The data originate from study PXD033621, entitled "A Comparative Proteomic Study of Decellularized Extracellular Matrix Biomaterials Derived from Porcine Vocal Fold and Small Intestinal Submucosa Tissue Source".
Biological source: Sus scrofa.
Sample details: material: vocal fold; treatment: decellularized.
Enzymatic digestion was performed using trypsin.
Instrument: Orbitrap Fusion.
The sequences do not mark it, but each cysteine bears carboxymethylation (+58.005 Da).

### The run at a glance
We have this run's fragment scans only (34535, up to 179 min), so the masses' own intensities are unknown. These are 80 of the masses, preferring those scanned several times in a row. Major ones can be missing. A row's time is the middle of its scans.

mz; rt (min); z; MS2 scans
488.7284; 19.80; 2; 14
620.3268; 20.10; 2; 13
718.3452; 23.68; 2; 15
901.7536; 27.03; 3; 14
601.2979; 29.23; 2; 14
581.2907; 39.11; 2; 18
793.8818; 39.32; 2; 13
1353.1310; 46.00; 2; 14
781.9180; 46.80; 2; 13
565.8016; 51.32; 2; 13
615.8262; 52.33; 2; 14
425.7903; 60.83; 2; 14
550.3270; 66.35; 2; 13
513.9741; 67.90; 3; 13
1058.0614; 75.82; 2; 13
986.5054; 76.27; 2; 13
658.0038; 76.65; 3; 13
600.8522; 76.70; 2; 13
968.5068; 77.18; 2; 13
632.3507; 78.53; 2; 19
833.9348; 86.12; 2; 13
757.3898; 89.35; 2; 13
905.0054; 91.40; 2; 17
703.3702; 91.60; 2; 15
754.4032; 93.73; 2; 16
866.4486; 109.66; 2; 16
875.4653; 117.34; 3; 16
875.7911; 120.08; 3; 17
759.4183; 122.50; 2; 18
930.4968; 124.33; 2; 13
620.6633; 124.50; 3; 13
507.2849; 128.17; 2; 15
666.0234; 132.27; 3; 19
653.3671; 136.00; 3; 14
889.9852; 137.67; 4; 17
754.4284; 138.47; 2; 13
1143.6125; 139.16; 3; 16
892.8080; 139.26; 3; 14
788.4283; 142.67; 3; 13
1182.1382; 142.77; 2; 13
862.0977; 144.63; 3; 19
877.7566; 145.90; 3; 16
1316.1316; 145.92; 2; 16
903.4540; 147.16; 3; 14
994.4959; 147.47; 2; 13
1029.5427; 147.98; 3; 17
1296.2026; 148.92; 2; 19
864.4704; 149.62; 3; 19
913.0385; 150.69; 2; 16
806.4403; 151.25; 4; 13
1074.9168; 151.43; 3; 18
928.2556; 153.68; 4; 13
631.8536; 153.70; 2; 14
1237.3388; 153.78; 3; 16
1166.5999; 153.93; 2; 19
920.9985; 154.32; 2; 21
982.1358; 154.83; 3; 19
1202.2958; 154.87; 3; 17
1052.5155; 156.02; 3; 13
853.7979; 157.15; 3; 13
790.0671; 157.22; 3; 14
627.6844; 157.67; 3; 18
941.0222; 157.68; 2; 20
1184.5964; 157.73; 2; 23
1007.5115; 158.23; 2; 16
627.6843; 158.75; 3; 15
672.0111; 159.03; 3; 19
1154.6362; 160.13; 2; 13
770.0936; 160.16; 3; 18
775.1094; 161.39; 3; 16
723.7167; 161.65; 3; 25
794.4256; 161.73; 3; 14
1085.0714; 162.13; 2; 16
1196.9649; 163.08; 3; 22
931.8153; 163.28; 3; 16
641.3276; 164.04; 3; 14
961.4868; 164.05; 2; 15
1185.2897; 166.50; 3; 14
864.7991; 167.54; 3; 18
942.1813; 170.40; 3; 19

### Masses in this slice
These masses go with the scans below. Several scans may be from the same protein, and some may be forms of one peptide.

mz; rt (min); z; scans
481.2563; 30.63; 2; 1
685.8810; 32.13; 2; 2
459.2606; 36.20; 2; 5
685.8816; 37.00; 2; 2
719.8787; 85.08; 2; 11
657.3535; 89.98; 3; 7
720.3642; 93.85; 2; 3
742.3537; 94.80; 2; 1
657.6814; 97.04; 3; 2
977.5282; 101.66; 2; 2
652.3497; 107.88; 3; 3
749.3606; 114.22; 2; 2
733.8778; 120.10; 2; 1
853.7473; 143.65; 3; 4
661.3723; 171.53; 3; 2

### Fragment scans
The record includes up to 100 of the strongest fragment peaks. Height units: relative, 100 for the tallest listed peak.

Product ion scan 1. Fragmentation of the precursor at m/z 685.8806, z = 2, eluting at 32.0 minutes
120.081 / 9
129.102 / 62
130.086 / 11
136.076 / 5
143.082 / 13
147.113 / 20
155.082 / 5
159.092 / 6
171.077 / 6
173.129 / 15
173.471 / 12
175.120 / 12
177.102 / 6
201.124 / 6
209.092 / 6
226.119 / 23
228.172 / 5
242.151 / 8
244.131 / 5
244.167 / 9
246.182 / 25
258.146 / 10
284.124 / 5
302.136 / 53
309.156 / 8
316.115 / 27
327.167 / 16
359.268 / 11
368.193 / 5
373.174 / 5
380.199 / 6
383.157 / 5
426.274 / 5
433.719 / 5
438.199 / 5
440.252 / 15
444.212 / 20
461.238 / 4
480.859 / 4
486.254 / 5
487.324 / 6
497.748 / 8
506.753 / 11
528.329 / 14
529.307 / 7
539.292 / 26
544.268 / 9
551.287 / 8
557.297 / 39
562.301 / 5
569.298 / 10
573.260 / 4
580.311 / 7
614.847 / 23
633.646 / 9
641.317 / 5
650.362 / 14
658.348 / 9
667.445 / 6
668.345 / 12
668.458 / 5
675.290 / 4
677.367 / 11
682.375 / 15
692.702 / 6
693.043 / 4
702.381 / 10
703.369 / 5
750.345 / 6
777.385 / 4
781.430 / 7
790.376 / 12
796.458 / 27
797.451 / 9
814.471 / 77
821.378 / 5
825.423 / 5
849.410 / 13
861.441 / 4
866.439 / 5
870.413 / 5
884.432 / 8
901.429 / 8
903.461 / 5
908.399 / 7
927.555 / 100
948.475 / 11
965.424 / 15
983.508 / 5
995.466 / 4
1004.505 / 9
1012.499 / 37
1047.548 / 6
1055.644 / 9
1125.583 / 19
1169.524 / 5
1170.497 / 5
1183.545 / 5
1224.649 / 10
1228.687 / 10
Marked peaks: nothing assigned
Peptide: no peptide assigned

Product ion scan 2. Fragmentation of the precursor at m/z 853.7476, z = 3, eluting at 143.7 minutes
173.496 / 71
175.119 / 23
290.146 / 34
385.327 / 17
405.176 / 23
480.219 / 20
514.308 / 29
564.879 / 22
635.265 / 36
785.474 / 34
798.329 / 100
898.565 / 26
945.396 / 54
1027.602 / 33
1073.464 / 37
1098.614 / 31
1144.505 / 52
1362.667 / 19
Marked peaks:
y6: 798.329
y7: 945.396
y9: 1144.505
y8: 1073.464
y5: 635.265
b7: 785.474
y2: 290.146
b9: 1027.602
b10: 1098.614
b4: 514.308
b8: 898.565
y1: 175.119
y3: 405.176
Peptide: RPLFTLGIEATSEAQFYTEDDR, 99%
From: BPI fold containing family B member 1 (BPIFB1, A0A8D1KXC5)

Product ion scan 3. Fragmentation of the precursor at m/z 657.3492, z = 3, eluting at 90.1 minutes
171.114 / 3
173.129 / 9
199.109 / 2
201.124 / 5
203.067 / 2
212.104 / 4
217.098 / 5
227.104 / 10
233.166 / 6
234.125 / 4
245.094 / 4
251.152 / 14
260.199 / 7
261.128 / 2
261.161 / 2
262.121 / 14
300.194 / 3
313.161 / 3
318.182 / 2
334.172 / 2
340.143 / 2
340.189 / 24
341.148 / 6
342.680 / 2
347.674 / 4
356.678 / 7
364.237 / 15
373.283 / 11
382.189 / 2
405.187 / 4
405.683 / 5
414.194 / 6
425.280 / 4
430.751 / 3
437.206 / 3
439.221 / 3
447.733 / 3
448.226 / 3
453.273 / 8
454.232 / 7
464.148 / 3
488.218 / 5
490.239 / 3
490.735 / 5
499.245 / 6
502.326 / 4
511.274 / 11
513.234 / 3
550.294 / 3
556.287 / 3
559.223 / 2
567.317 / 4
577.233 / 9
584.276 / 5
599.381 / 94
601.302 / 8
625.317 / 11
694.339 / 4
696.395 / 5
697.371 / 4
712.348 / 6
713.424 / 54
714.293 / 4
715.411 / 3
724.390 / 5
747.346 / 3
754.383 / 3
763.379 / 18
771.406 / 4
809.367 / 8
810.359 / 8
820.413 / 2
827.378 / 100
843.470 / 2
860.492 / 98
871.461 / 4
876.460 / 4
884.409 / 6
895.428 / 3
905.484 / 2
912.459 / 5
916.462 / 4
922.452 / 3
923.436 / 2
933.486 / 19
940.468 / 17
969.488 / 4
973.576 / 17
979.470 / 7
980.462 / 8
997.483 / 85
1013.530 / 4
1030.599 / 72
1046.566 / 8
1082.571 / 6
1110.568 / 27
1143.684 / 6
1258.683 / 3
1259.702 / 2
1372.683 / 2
Marked peaks:
b7: 827.378
y7: 860.492
y5: 599.381
b9: 997.483
y9: 1030.599
y6: 713.424
b10: 1110.568
internal PEL: 340.189
b9-CH4SO: 933.486
b7-CH4SO: 763.379
b8: 940.468
y8: 973.576
b3: 364.237
internal FN: 262.121
b2: 251.152
b5: 625.317
b4: 511.274
y3: 373.283
internal PE: 227.104
internal PELL: 453.273
b9-NH3: 980.462
b10-CH4SO: 1046.566
b7-H2O: 809.367
y2: 260.199
internal NPEL: 454.232
b6++: 356.678
b9-H2O: 979.470
a10: 1082.571
b6: 712.348
internal NPE: 341.148
y10: 1143.684
internal LF-CO: 233.166
b9++: 499.245
b7++: 414.194
internal FNPE: 488.218
b9-NH3++: 490.735
y6-NH3: 696.395
b7-NH3++: 405.683
b8-CH4SO: 876.460
b6-H2O: 694.339
b7-H2O++: 405.187
internal FN-CO: 234.125
b6-H2O++: 347.674
internal NP: 212.104
a9: 969.488
y4: 502.326
b9-H2O++: 490.239
b5++: 313.161
y5++: 300.194
internal IG: 171.114
b8-H2O: 922.452
internal M(+15.99)NSD: 464.148
y7++: 430.751
internal LM(+15.99): 261.128
internal PE-CO: 199.109
internal LF: 261.161
y7-NH3: 843.470
b8-NH3: 923.436
internal GLF: 318.182
internal SD: 203.067
Peptide: IHLM(+15.99)NSDIGLFNPELLK, 99%
From: BPI fold containing family B member 1 (BPIFB1, A0A8D1KXC5)

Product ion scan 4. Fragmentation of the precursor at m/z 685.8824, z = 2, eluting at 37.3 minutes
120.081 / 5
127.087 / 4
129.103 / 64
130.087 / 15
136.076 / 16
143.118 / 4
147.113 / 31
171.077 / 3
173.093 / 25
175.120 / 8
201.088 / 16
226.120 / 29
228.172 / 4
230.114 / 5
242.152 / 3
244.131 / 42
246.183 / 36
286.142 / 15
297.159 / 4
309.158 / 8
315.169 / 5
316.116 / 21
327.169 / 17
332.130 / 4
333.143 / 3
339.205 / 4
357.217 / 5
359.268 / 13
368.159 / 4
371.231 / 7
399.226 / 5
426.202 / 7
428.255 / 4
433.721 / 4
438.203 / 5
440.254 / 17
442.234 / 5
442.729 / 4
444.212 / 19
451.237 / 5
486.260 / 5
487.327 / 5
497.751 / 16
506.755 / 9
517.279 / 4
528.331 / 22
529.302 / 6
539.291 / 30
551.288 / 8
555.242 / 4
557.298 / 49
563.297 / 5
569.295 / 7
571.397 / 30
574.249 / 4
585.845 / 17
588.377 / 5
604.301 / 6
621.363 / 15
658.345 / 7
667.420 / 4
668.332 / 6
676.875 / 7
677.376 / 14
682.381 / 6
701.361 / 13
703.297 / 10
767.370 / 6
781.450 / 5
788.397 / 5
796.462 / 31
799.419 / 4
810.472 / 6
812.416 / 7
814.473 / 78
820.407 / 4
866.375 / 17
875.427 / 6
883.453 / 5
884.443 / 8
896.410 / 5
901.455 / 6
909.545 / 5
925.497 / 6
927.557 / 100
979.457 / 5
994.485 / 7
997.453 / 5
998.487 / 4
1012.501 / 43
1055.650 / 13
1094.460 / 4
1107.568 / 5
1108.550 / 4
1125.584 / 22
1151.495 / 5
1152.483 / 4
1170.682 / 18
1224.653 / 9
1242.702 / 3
Marked peaks: nothing assigned
Peptide: none found

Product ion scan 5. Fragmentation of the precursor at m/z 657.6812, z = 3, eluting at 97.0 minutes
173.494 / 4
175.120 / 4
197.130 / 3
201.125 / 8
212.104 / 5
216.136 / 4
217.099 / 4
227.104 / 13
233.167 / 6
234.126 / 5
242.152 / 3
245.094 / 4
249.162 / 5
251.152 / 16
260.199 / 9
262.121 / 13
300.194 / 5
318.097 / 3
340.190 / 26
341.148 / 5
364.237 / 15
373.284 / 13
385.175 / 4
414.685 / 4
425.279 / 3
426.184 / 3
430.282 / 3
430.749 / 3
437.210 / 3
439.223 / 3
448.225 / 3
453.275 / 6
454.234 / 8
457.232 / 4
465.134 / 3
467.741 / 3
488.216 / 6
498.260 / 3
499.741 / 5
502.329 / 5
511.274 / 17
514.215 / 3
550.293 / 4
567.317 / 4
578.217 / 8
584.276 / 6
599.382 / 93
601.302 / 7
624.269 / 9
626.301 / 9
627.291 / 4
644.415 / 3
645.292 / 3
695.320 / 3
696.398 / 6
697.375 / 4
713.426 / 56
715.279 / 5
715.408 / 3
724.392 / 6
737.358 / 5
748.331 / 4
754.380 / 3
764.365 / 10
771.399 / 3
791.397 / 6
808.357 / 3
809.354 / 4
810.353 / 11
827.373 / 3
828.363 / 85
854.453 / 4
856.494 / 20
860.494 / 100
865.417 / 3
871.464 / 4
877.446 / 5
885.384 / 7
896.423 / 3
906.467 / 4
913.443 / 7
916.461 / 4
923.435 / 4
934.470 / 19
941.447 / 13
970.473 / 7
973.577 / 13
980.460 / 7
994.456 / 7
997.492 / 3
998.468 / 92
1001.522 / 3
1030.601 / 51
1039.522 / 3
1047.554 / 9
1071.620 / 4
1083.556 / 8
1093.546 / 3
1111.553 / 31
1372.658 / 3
Relative to scan 3, this peptide measures about 1.00 Da heavier. Recurring here: scan 3's y4, y5, y5++, y6, y7, y7++, y8 and y9. Moved by the same mass, divided by the ion's charge: that scan's b5 to 626.301, b7 to 828.363, b7++ to 414.685, b8 to 941.447, b9 to 998.468.
Marked peaks:
y7: 860.494
y5: 599.382
b9: 998.468
b7: 828.363
y6: 713.426
y9: 1030.601
b10: 1111.553
internal PEL: 340.190
b9-CH4SO: 934.470
b4: 511.274
b2: 251.152
b3: 364.237
internal PE: 227.104
internal FN: 262.121
y3: 373.284
b8: 941.447
y8: 973.577
b7-H2O: 810.353
b7-CH4SO: 764.365
b10-CH4SO: 1047.554
y2: 260.199
b5: 626.301
internal NPEL: 454.234
a10: 1083.556
b9-H2O: 980.460
a9: 970.473
y6-NH3: 696.398
internal FNPE: 488.216
internal PELL: 453.275
b9++: 499.741
internal FN-CO: 234.126
y5++: 300.194
internal NP: 212.104
internal NPE: 341.148
b8-CH4SO: 877.446
y4: 502.329
b7++: 414.685
b8-H2O: 923.435
b10-H2O: 1093.546
b6-H2O: 695.320
internal M(+15.99)N(+0.98)SD: 465.134
b12: 1372.658
internal N(+0.98)SD: 318.097
y7++: 430.749
Peptide: IHLM(+15.99)N(+0.98)SDIGLFNPELLK, 99%
From: BPI fold containing family B member 1 (BPIFB1, A0A8D1KXC5)

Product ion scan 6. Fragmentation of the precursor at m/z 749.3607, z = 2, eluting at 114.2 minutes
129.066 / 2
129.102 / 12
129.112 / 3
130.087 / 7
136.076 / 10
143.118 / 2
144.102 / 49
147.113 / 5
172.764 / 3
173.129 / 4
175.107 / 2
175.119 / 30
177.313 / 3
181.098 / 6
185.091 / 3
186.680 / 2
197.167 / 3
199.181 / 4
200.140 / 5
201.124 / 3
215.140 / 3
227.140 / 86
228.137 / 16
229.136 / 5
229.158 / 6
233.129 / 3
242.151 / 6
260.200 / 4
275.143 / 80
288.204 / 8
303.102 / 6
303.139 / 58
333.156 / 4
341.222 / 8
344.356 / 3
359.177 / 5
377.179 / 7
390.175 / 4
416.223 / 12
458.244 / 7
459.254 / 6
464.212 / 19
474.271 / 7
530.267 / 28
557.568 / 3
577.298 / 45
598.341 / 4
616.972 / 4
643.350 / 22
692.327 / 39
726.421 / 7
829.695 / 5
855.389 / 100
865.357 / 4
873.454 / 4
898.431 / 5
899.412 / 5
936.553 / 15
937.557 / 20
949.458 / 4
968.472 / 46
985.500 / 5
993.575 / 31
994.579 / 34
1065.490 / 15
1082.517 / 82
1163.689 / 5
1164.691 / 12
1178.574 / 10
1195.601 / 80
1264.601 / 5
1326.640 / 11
Marked peaks:
y7: 855.389
y9: 1082.517
y10: 1195.601
a2: 275.143
b2: 303.139
y8: 968.472
y5: 577.298
y6: 692.327
y1: 175.119
b4: 530.267
b5: 643.350
y4: 464.212
internal LN: 228.137
y9-NH3: 1065.490
b3: 416.223
y10-NH3: 1178.574
imm Y: 136.076
internal LNL: 341.222
y3: 377.179
internal LN-CO: 200.140
internal LS-CO: 173.129
internal LS: 201.124
Peptide: (+42.01)-LM(+15.99)LNLYDLSSDR, 90%
From: BPI fold containing family B member 1 (BPIFB1, A0A8D1KXC5)

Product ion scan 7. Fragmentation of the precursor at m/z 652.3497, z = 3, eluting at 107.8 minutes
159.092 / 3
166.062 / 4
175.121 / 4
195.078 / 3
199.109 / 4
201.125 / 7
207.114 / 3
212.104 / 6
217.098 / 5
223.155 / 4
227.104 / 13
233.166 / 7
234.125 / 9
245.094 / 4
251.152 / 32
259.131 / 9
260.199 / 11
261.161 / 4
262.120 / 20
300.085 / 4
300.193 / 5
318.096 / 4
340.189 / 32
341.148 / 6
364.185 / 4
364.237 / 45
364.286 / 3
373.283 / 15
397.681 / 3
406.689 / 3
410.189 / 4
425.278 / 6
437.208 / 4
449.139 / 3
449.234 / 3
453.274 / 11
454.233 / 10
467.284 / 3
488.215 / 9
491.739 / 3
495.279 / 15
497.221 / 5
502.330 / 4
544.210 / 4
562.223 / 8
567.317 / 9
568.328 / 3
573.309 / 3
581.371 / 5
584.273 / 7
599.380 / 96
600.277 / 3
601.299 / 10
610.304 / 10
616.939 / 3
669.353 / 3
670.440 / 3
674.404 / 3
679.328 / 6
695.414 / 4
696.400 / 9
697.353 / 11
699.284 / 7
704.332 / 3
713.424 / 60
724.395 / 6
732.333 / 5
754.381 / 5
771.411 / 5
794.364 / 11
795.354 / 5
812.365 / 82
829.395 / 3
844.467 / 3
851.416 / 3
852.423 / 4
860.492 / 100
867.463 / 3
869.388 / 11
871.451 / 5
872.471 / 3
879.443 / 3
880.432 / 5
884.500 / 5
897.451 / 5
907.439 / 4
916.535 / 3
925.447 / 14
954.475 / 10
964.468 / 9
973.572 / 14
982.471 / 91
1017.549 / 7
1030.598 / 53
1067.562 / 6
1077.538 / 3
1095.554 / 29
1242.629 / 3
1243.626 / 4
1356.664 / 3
Compared with scan 5, this peptide measures about 15.99 Da lighter. Shared peaks include scan 5's y3, y4, y5, y5++, y6, y7, y8 and y9. Moved by the same mass, divided by the ion's charge: that scan's b4 to 495.279, b5 to 610.304, b7 to 812.365, b7++ to 406.689, b8 to 925.447.
Marked peaks:
y7: 860.492
y5: 599.380
b9: 982.471
b7: 812.365
y6: 713.424
y9: 1030.598
b3: 364.237
b2: 251.152
internal PEL: 340.189
b10: 1095.554
internal FN: 262.120
y3: 373.283
b4: 495.279
y8: 973.572
b8: 925.447
internal PE: 227.104
internal PELL: 453.274
y2: 260.199
internal NPEL: 454.233
b5: 610.304
a9: 954.475
y6-NH3: 696.400
internal FN-CO: 234.125
b9-H2O: 964.468
internal FNPE: 488.215
internal LF-CO: 233.166
internal NP: 212.104
a10: 1067.562
b6-H2O: 679.328
internal NPE: 341.148
internal HLMN(+0.98): 497.221
a8: 897.451
y5++: 300.193
y5-H2O: 581.371
internal N(+0.98)SD: 318.096
internal LF: 261.161
internal PE-CO: 199.109
y6-H2O: 695.414
a2: 223.155
b8-H2O: 907.439
internal N(+0.98)SD-H2O: 300.085
y4: 502.330
b11 iso1: 1243.626
internal MN(+0.98)SD: 449.139
b7-H2O++: 397.681
b11: 1242.629
b10-H2O: 1077.538
b9++: 491.739
a4: 467.284
b12: 1356.664
b7++: 406.689
Peptide: IHLMN(+0.98)SDIGLFNPELLK, 99%
From: BPI fold containing family B member 1 (BPIFB1, A0A8D1KXC5)

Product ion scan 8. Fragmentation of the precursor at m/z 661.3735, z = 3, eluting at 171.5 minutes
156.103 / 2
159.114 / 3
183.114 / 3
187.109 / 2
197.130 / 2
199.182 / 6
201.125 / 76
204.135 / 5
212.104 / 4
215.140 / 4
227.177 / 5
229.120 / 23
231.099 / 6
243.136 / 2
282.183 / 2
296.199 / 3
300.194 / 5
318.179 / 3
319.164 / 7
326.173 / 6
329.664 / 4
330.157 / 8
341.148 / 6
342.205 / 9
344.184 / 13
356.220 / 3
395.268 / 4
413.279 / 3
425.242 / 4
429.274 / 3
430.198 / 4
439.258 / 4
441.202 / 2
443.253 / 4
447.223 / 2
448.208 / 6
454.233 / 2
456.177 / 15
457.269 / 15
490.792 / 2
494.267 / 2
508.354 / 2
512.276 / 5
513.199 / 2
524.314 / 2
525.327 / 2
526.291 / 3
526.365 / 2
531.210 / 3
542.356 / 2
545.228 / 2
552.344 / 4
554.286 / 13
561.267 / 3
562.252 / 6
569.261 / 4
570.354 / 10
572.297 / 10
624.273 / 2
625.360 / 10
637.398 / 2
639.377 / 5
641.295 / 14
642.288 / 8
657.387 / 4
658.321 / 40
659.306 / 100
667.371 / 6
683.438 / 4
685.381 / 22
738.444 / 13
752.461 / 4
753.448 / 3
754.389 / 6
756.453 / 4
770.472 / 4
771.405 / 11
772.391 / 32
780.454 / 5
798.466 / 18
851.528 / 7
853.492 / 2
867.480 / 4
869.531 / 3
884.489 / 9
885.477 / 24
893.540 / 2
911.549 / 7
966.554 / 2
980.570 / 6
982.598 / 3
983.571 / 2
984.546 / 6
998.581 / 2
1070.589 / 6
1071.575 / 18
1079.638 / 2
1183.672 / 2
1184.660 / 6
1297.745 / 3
Marked peaks:
y6: 659.306
a2: 201.125
y7: 772.391
y8: 885.477
b2: 229.120
b6: 685.381
b7: 798.466
y10: 1071.575
internal PNEN(+0.98): 456.177
internal IITE: 457.269
y6-H2O: 641.295
b5-H2O: 554.286
internal ITE: 344.184
b5: 572.297
b3: 342.205
y6++: 330.157
y3: 319.164
b8: 911.549
internal TE: 231.099
y5: 562.252
y9: 984.546
b9-H2O: 980.570
y11: 1184.660
internal II-CO: 199.182
internal PNE: 341.148
b6-H2O: 667.371
y4: 448.208
internal ITE-H2O: 326.173
b7-H2O: 780.454
y2: 204.135
internal ISV: 300.194
internal II: 227.177
b4-H2O: 425.242
internal PN: 212.104
b4: 443.253
a7: 770.472
internal IT: 215.140
a6: 657.387
y4-H2O: 430.198
internal LISV: 413.279
y12: 1297.745
internal EIL: 356.220
internal PNEN(+0.98)G: 513.199
internal IT-H2O: 197.130
b10-H2O: 1079.638
internal ISV-H2O: 282.183
y2-NH3: 187.109
b8-H2O: 893.540
y5-NH3: 545.228
b9: 998.581
internal EI: 243.136
internal LPNE: 454.233
Peptide: DIITEILISVLLPNEN(+0.98)GK, 95%
From: BPI fold containing family B member 1 (BPIFB1, A0A8D1KXC5)

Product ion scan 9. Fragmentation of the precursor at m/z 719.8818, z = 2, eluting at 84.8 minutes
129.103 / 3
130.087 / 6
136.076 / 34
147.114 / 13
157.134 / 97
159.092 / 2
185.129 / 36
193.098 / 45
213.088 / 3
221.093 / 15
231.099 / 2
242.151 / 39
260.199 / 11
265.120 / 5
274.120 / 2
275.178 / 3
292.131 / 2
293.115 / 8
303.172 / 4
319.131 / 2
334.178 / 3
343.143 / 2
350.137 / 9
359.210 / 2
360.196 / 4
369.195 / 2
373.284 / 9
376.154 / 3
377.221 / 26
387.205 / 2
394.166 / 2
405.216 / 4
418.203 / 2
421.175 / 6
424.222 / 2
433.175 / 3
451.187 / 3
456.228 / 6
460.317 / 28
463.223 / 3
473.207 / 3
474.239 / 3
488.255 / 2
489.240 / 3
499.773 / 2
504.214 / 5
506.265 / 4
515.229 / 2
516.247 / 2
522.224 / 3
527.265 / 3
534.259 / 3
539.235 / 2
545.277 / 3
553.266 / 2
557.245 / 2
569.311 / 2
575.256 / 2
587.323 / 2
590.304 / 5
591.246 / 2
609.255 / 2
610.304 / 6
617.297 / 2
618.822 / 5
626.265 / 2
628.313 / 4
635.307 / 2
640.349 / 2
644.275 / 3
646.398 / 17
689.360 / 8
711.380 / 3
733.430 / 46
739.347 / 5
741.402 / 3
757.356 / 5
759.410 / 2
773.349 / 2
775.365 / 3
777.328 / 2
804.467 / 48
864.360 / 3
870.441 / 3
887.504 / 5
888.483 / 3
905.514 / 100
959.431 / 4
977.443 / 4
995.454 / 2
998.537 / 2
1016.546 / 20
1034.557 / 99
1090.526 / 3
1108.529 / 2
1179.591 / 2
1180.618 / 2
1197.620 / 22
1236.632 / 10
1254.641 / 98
Marked peaks:
y8: 905.514
y9: 1034.557
y11: 1254.641
a2: 157.134
y7: 804.467
y6: 733.430
internal GY-CO: 193.098
b3: 242.151
b2: 185.129
imm Y: 136.076
y4: 460.317
a4: 377.221
y10: 1197.620
y9-H2O: 1016.546
y5: 646.398
internal GY: 221.093
y1: 147.114
y2: 260.199
y11-H2O: 1236.632
internal GYE: 350.137
y3: 373.284
internal YE: 293.115
y1-NH3: 130.087
y11-H2O++: 618.822
internal YE-CO: 265.120
y8-H2O: 887.504
y10-H2O++: 590.304
b4: 405.216
a5: 506.265
b5: 534.259
internal LGYE: 463.223
internal LGY: 334.178
b8-H2O: 775.365
internal SWSL: 474.239
y1-H2O: 129.103
internal GYET: 451.187
internal YET-H2O: 376.154
precursor-NH3++: 711.380
internal ET-H2O: 213.088
y8-NH3: 888.483
internal YET: 394.166
b6-H2O: 617.297
imm W: 159.092
b5-H2O: 516.247
internal ET: 231.099
internal SW: 274.120
b6: 635.307
b4-H2O: 387.205
Peptide: ALGYETASWSLIK, 99%
From: BPI fold containing family B member 1 (BPIFB1, A0A8D1KXC5)

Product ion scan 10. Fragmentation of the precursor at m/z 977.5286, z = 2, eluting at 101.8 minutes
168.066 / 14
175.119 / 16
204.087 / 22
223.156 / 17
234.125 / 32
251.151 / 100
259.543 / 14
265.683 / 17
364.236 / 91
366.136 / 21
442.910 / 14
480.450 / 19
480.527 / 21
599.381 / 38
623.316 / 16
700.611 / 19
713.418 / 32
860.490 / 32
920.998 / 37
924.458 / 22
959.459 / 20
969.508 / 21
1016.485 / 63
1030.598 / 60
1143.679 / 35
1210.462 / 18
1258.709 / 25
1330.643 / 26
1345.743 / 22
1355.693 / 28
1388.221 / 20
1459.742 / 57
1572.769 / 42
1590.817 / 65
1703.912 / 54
Against scan 7, this peptide measures about 0.98 Da lighter. Recurring here: scan 7's b2, b3, y5, y6, y7 and y9. Moved by the same mass: scan 7's b8 to 924.458, b12 to 1355.693.
Marked peaks:
b2: 251.151
b3: 364.236
y14: 1590.817
y9: 1030.598
y15: 1703.912
y5: 599.381
y16++: 920.998
y10: 1143.679
y6: 713.418
y7: 860.490
b12: 1355.693
y11: 1258.709
b8: 924.458
y12: 1345.743
a2: 223.156
Peptide: IHLMNSDIGLFNPELLK, 99%
From: BPI fold containing family B member 1 (BPIFB1, A0A8D1KXC5)

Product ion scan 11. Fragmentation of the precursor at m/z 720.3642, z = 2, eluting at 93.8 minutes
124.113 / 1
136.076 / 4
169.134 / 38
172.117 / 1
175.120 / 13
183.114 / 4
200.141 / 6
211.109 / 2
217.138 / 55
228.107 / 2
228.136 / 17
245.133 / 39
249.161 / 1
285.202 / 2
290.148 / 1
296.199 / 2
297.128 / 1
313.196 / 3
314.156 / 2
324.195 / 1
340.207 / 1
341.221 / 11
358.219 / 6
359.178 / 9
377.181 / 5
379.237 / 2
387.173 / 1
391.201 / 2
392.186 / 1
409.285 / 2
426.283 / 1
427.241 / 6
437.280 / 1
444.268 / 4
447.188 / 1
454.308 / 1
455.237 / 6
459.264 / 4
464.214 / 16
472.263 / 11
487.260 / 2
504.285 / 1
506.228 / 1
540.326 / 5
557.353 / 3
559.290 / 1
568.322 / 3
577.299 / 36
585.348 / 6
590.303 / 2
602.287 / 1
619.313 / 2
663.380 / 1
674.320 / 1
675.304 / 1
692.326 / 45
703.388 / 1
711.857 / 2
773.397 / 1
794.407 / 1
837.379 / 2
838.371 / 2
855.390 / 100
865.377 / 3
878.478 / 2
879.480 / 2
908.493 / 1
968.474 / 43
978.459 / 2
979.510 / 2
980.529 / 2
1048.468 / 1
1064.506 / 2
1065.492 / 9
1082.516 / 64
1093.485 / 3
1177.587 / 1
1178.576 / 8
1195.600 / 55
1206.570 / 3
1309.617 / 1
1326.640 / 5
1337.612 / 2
Relative to scan 6, this peptide measures about 57.99 Da lighter. The peaks in common include scan 6's y3, y4, y5, y6, y7, y8, y9 and y10. Moved by the same mass: scan 6's b4 to 472.263, b5 to 585.348.
Marked peaks:
y7: 855.390
y9: 1082.516
y10: 1195.600
a2: 217.138
y6: 692.326
y8: 968.474
b2: 245.133
y5: 577.299
internal LN: 228.136
y4: 464.214
y1: 175.120
b4: 472.263
internal LNL: 341.221
internal MLN: 359.178
y9-NH3: 1065.492
y10-NH3: 1178.576
internal LN-CO: 200.141
b5: 585.348
b3: 358.219
b4-NH3: 455.237
y3: 377.181
y11: 1326.640
a4: 444.268
imm Y: 136.076
a5: 557.353
b5-NH3: 568.322
y7-H2O: 837.379
y7-NH3: 838.371
y9-H2O: 1064.506
internal NLY: 391.201
precursor-NH3++: 711.857
y2: 290.148
y11-NH3: 1309.617
b3-H2O: 340.207
y6-NH3: 675.304
internal LYD: 392.186
y6-H2O: 674.320
y4-NH3: 447.188
internal LNLY: 504.285
internal NLYD: 506.228
y10-H2O: 1177.587
y5-H2O: 559.290
Peptide: LMLNLYDLSSDR, 99%
From: BPI fold containing family B member 1 (BPIFB1, A0A8D1KXC5)

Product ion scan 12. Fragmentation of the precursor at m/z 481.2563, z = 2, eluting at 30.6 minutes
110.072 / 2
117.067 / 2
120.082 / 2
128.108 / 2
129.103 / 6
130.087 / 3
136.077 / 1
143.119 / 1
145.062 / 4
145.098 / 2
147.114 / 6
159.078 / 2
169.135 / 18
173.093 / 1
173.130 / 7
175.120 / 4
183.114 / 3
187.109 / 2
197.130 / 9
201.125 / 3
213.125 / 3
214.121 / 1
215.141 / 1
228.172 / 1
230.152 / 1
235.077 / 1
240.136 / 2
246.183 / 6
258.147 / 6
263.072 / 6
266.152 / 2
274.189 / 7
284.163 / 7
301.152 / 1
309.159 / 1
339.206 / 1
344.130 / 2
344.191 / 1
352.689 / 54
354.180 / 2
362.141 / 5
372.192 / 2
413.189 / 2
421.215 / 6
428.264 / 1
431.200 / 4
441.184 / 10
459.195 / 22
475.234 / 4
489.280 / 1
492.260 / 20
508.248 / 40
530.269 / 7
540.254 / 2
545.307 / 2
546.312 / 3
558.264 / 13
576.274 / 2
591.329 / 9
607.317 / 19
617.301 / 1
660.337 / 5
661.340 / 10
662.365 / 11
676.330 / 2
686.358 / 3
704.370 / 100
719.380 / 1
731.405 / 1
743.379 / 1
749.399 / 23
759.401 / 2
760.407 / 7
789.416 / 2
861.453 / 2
Marked peaks:
y6: 704.370
y6++: 352.689
y4: 508.248
internal PVS(+27.99)M(+15.99): 459.195
y5: 607.317
internal PV-CO: 169.135
internal PVS(+27.99)M(+15.99)V: 558.264
internal PV: 197.130
b3: 258.147
y1-H2O: 129.103
y1: 147.114
internal S(+27.99)M(+15.99): 263.072
y2: 246.183
internal VS(+27.99)M(+15.99): 362.141
b2: 145.062
y6-H2O: 686.358
y1-NH3: 130.087
internal VS(+27.99)M(+15.99)-H2O: 344.130
a2: 117.067
b3-H2O: 240.136
y2-H2O: 228.172
internal S(+27.99)M(+15.99)-CO: 235.077
a3: 230.152
Peptide: SGIPVS(+27.99)M(+15.99)VK, 85%
From: BPI fold containing family B member 1 (BPIFB1, A0A8D1KXC5)

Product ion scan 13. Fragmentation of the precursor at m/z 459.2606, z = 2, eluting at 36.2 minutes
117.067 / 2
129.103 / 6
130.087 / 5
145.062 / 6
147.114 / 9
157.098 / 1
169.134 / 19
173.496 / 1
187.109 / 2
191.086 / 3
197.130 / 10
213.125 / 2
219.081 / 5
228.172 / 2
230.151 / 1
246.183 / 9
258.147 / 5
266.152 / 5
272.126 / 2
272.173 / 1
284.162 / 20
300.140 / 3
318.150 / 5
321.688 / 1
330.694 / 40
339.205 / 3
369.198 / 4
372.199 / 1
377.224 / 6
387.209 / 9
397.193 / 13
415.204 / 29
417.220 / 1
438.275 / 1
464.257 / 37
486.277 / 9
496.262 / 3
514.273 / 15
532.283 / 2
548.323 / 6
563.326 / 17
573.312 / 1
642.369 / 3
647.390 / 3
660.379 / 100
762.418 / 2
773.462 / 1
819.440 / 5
Compared with scan 12, the neutral mass is about 43.99 Da lighter. Recurring here: that scan's b2, b3, y1 and y2. Moved by the same mass, divided by the ion's charge: scan 12's y4 to 464.257, y5 to 563.326, y6 to 660.379, y6++ to 330.694.
Marked peaks:
y6: 660.379
y6++: 330.694
y4: 464.257
internal PVSM: 415.204
internal PVS: 284.162
internal PV-CO: 169.134
y5: 563.326
internal PVSMV: 514.273
internal PV: 197.130
y2: 246.183
y1: 147.114
y3: 377.224
y1-H2O: 129.103
b2: 145.062
b3: 258.147
internal PVS-H2O: 266.152
internal SM: 219.081
internal VSM: 318.150
y1-NH3: 130.087
y6-H2O: 642.369
internal VSM-H2O: 300.140
internal SM-CO: 191.086
a2: 117.067
internal VS: 187.109
y2-H2O: 228.172
a3: 230.151
internal VSMV: 417.220
y7: 773.462
y6-H2O++: 321.688
Peptide: SGIPVSMVK, 99%
From: BPI fold containing family B member 1 (BPIFB1, A0A8D1KXC5)

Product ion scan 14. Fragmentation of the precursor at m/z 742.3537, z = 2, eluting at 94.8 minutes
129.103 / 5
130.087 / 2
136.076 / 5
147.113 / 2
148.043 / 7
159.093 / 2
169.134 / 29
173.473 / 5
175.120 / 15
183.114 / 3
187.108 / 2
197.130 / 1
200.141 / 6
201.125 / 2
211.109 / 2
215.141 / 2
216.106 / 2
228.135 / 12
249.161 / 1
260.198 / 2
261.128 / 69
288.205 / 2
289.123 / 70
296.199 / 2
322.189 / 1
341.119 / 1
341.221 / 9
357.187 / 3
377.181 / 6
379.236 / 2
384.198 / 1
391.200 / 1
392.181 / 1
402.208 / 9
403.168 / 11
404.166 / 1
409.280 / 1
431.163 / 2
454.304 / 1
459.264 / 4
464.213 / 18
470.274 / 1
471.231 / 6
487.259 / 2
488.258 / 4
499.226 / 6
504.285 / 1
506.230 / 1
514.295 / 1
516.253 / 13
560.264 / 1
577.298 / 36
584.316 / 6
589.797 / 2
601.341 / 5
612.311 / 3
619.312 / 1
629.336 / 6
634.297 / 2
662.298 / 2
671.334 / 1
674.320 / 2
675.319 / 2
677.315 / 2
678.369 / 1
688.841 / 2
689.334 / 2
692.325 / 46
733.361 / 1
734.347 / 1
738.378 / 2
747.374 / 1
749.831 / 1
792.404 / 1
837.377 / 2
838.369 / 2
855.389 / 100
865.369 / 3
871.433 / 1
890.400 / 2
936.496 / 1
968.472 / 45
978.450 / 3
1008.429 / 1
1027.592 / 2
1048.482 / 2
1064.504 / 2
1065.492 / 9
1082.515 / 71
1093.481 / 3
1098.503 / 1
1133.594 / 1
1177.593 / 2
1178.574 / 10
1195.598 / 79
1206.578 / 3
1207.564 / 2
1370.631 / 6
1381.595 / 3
Compared with scan 6, the neutral mass is about 14.01 Da lighter. Recurring here: that scan's y3, y4, y5, y6, y7, y8, y9 and y10. Moved by the same mass: scan 6's b2 to 289.123, b3 to 402.208, b4 to 516.253, b5 to 629.336.
Marked peaks:
y7: 855.389
y10: 1195.598
y9: 1082.515
b2: 289.123
a2: 261.128
y6: 692.325
y8: 968.472
y5: 577.298
y4: 464.213
y1: 175.120
b4: 516.253
internal LN: 228.135
y10-NH3: 1178.574
y9-NH3: 1065.492
internal LNL: 341.221
b3: 402.208
b5: 629.336
y3: 377.181
internal LN-CO: 200.141
b4-NH3: 499.226
a5: 601.341
imm Y: 136.076
a4: 488.258
internal LS-H2O: 183.114
b5-NH3: 612.311
y10-H2O: 1177.593
y7-H2O: 837.377
y7-NH3: 838.369
internal LS: 201.125
y9-H2O: 1064.504
y6-H2O: 674.320
b7-NH3: 890.400
y10-NH3++: 589.797
internal LYD: 392.181
b6: 792.404
b3-H2O: 384.198
precursor-H2O++: 733.361
internal NLY: 391.200
internal LNLY: 504.285
internal NLYD: 506.230
Peptide: (+27.99)-LM(+15.99)LNLYDLSSDR, 75%
From: BPI fold containing family B member 1 (BPIFB1, A0A8D1KXC5), if the peptide is right

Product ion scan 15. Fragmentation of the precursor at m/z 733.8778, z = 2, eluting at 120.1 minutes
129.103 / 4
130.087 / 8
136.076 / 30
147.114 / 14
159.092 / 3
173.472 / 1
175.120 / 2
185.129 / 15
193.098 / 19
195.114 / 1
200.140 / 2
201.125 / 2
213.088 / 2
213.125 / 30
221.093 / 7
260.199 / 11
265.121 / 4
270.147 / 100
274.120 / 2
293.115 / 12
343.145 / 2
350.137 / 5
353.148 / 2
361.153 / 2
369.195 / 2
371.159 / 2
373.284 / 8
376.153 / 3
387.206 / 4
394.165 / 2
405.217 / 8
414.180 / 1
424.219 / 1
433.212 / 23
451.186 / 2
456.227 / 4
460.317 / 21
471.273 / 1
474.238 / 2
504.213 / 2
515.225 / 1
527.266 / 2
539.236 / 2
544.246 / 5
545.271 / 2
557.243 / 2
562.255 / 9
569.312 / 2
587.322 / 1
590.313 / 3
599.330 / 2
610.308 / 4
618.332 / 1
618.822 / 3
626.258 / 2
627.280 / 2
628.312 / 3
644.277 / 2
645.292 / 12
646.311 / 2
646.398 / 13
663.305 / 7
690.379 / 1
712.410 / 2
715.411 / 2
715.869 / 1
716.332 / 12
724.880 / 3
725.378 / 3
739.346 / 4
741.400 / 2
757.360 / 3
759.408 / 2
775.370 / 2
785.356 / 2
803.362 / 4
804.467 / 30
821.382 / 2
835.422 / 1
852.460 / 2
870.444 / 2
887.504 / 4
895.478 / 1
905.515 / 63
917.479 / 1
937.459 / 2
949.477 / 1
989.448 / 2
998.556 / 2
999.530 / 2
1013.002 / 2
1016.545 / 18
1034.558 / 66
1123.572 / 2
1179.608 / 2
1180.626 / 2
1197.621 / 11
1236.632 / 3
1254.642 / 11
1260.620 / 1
Compared with scan 9, the neutral mass is about 27.99 Da heavier. Recurring here: that scan's y3, y4, y5, y7, y8, y9, y10 and y11. Moved by the same mass: scan 9's b2 to 213.125, b3 to 270.147, b4 to 433.212, b5 to 562.255, b6 to 663.305.
Marked peaks:
b3: 270.147
y9: 1034.558
y8: 905.515
imm Y: 136.076
b2: 213.125
y7: 804.467
b4: 433.212
y4: 460.317
internal GY-CO: 193.098
y9-H2O: 1016.545
a2: 185.129
y1: 147.114
y5: 646.398
b6-H2O: 645.292
b7-H2O: 716.332
internal YE: 293.115
y11: 1254.642
y10: 1197.621
y2: 260.199
b5: 562.255
y3: 373.284
y1-NH3: 130.087
a4: 405.217
b6: 663.305
internal GY: 221.093
internal GYE: 350.137
b5-H2O: 544.246
y1-H2O: 129.103
y8-H2O: 887.504
internal YE-CO: 265.121
internal WSL: 387.206
b8-H2O: 803.362
imm W: 159.092
precursor-NH3++: 725.378
precursor-H2O++: 724.880
y11-H2O++: 618.822
internal YET-H2O: 376.153
y10-H2O++: 590.313
y11-H2O: 1236.632
y10-H2O: 1179.608
internal SWSL: 474.238
internal WSL-H2O: 369.195
internal SW: 274.120
internal SL: 201.125
b9-H2O: 989.448
internal GYET: 451.186
internal YET: 394.165
internal SWS-H2O: 343.145
internal SWS: 361.153
b2-H2O: 195.114
Peptide: (+27.99)-ALGYETASWSLIK, 85%
From: BPI fold containing family B member 1 (BPIFB1, A0A8D1KXC5)

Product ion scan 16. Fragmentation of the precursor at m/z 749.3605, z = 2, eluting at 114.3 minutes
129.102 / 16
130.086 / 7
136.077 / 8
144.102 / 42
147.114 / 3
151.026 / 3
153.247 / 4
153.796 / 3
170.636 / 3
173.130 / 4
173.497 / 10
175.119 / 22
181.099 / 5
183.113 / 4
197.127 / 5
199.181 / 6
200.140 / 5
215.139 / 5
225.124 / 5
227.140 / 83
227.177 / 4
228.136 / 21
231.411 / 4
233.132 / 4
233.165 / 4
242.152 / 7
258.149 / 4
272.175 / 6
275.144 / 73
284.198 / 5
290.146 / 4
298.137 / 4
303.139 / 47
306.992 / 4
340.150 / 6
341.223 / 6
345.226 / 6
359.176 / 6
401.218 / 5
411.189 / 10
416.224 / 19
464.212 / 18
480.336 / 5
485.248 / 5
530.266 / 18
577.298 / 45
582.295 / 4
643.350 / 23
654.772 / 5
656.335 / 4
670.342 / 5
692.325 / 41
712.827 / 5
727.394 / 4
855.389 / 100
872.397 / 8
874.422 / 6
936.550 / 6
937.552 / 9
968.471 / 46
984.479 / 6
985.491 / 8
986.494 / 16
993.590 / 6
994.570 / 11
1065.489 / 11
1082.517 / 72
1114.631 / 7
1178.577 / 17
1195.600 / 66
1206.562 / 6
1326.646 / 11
The same precursor as scan 6 and at about the same time. Shared peaks include scan 6's y1, y4, y5, y6, y7, y8, y9 and y10.
Marked peaks:
y7: 855.389
a2: 275.144
y9: 1082.517
y10: 1195.600
b2: 303.139
y8: 968.471
y5: 577.298
y6: 692.325
b5: 643.350
y1: 175.119
internal LN: 228.136
b3: 416.224
b4: 530.266
y4: 464.212
y10-NH3: 1178.577
y9-NH3: 1065.489
imm Y: 136.077
internal LNL: 341.223
internal LN-CO: 200.140
y2: 290.146
Peptide: (+42.01)-LM(+15.99)LNLYDLSSDR, 90%
From: BPI fold containing family B member 1 (BPIFB1, A0A8D1KXC5)

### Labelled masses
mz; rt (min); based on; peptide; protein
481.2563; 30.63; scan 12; SGIPVS(+27.99)M(+15.99)VK; BPIFB1
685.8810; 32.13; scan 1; no label; -
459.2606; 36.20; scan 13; SGIPVSMVK; BPIFB1
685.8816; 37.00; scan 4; no label; -
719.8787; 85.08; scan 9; ALGYETASWSLIK; BPIFB1
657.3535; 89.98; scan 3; IHLM(+15.99)NSDIGLFNPELLK; BPIFB1
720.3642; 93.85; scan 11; LMLNLYDLSSDR; BPIFB1
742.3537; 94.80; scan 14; (+27.99)-LM(+15.99)LNLYDLSSDR (uncertain); BPIFB1, if the peptide is right
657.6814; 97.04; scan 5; IHLM(+15.99)N(+0.98)SDIGLFNPELLK; BPIFB1
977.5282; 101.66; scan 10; IHLMNSDIGLFNPELLK; BPIFB1
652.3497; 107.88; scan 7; IHLMN(+0.98)SDIGLFNPELLK; BPIFB1
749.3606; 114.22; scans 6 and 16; (+42.01)-LM(+15.99)LNLYDLSSDR; BPIFB1
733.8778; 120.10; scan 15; (+27.99)-ALGYETASWSLIK; BPIFB1
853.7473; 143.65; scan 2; RPLFTLGIEATSEAQFYTEDDR; BPIFB1
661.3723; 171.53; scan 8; DIITEILISVLLPNEN(+0.98)GK; BPIFB1

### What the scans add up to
- Scans 2, 3, 5, 6, 7, 8, 9, 10, 11, 12, 13, 15 and 16: 6 peptides of BPI fold containing family B member 1 (BPIFB1, A0A8D1KXC5). These scans cover residues 370-438 and 441-462 of its 472 residues. Scan 14 may belong here too.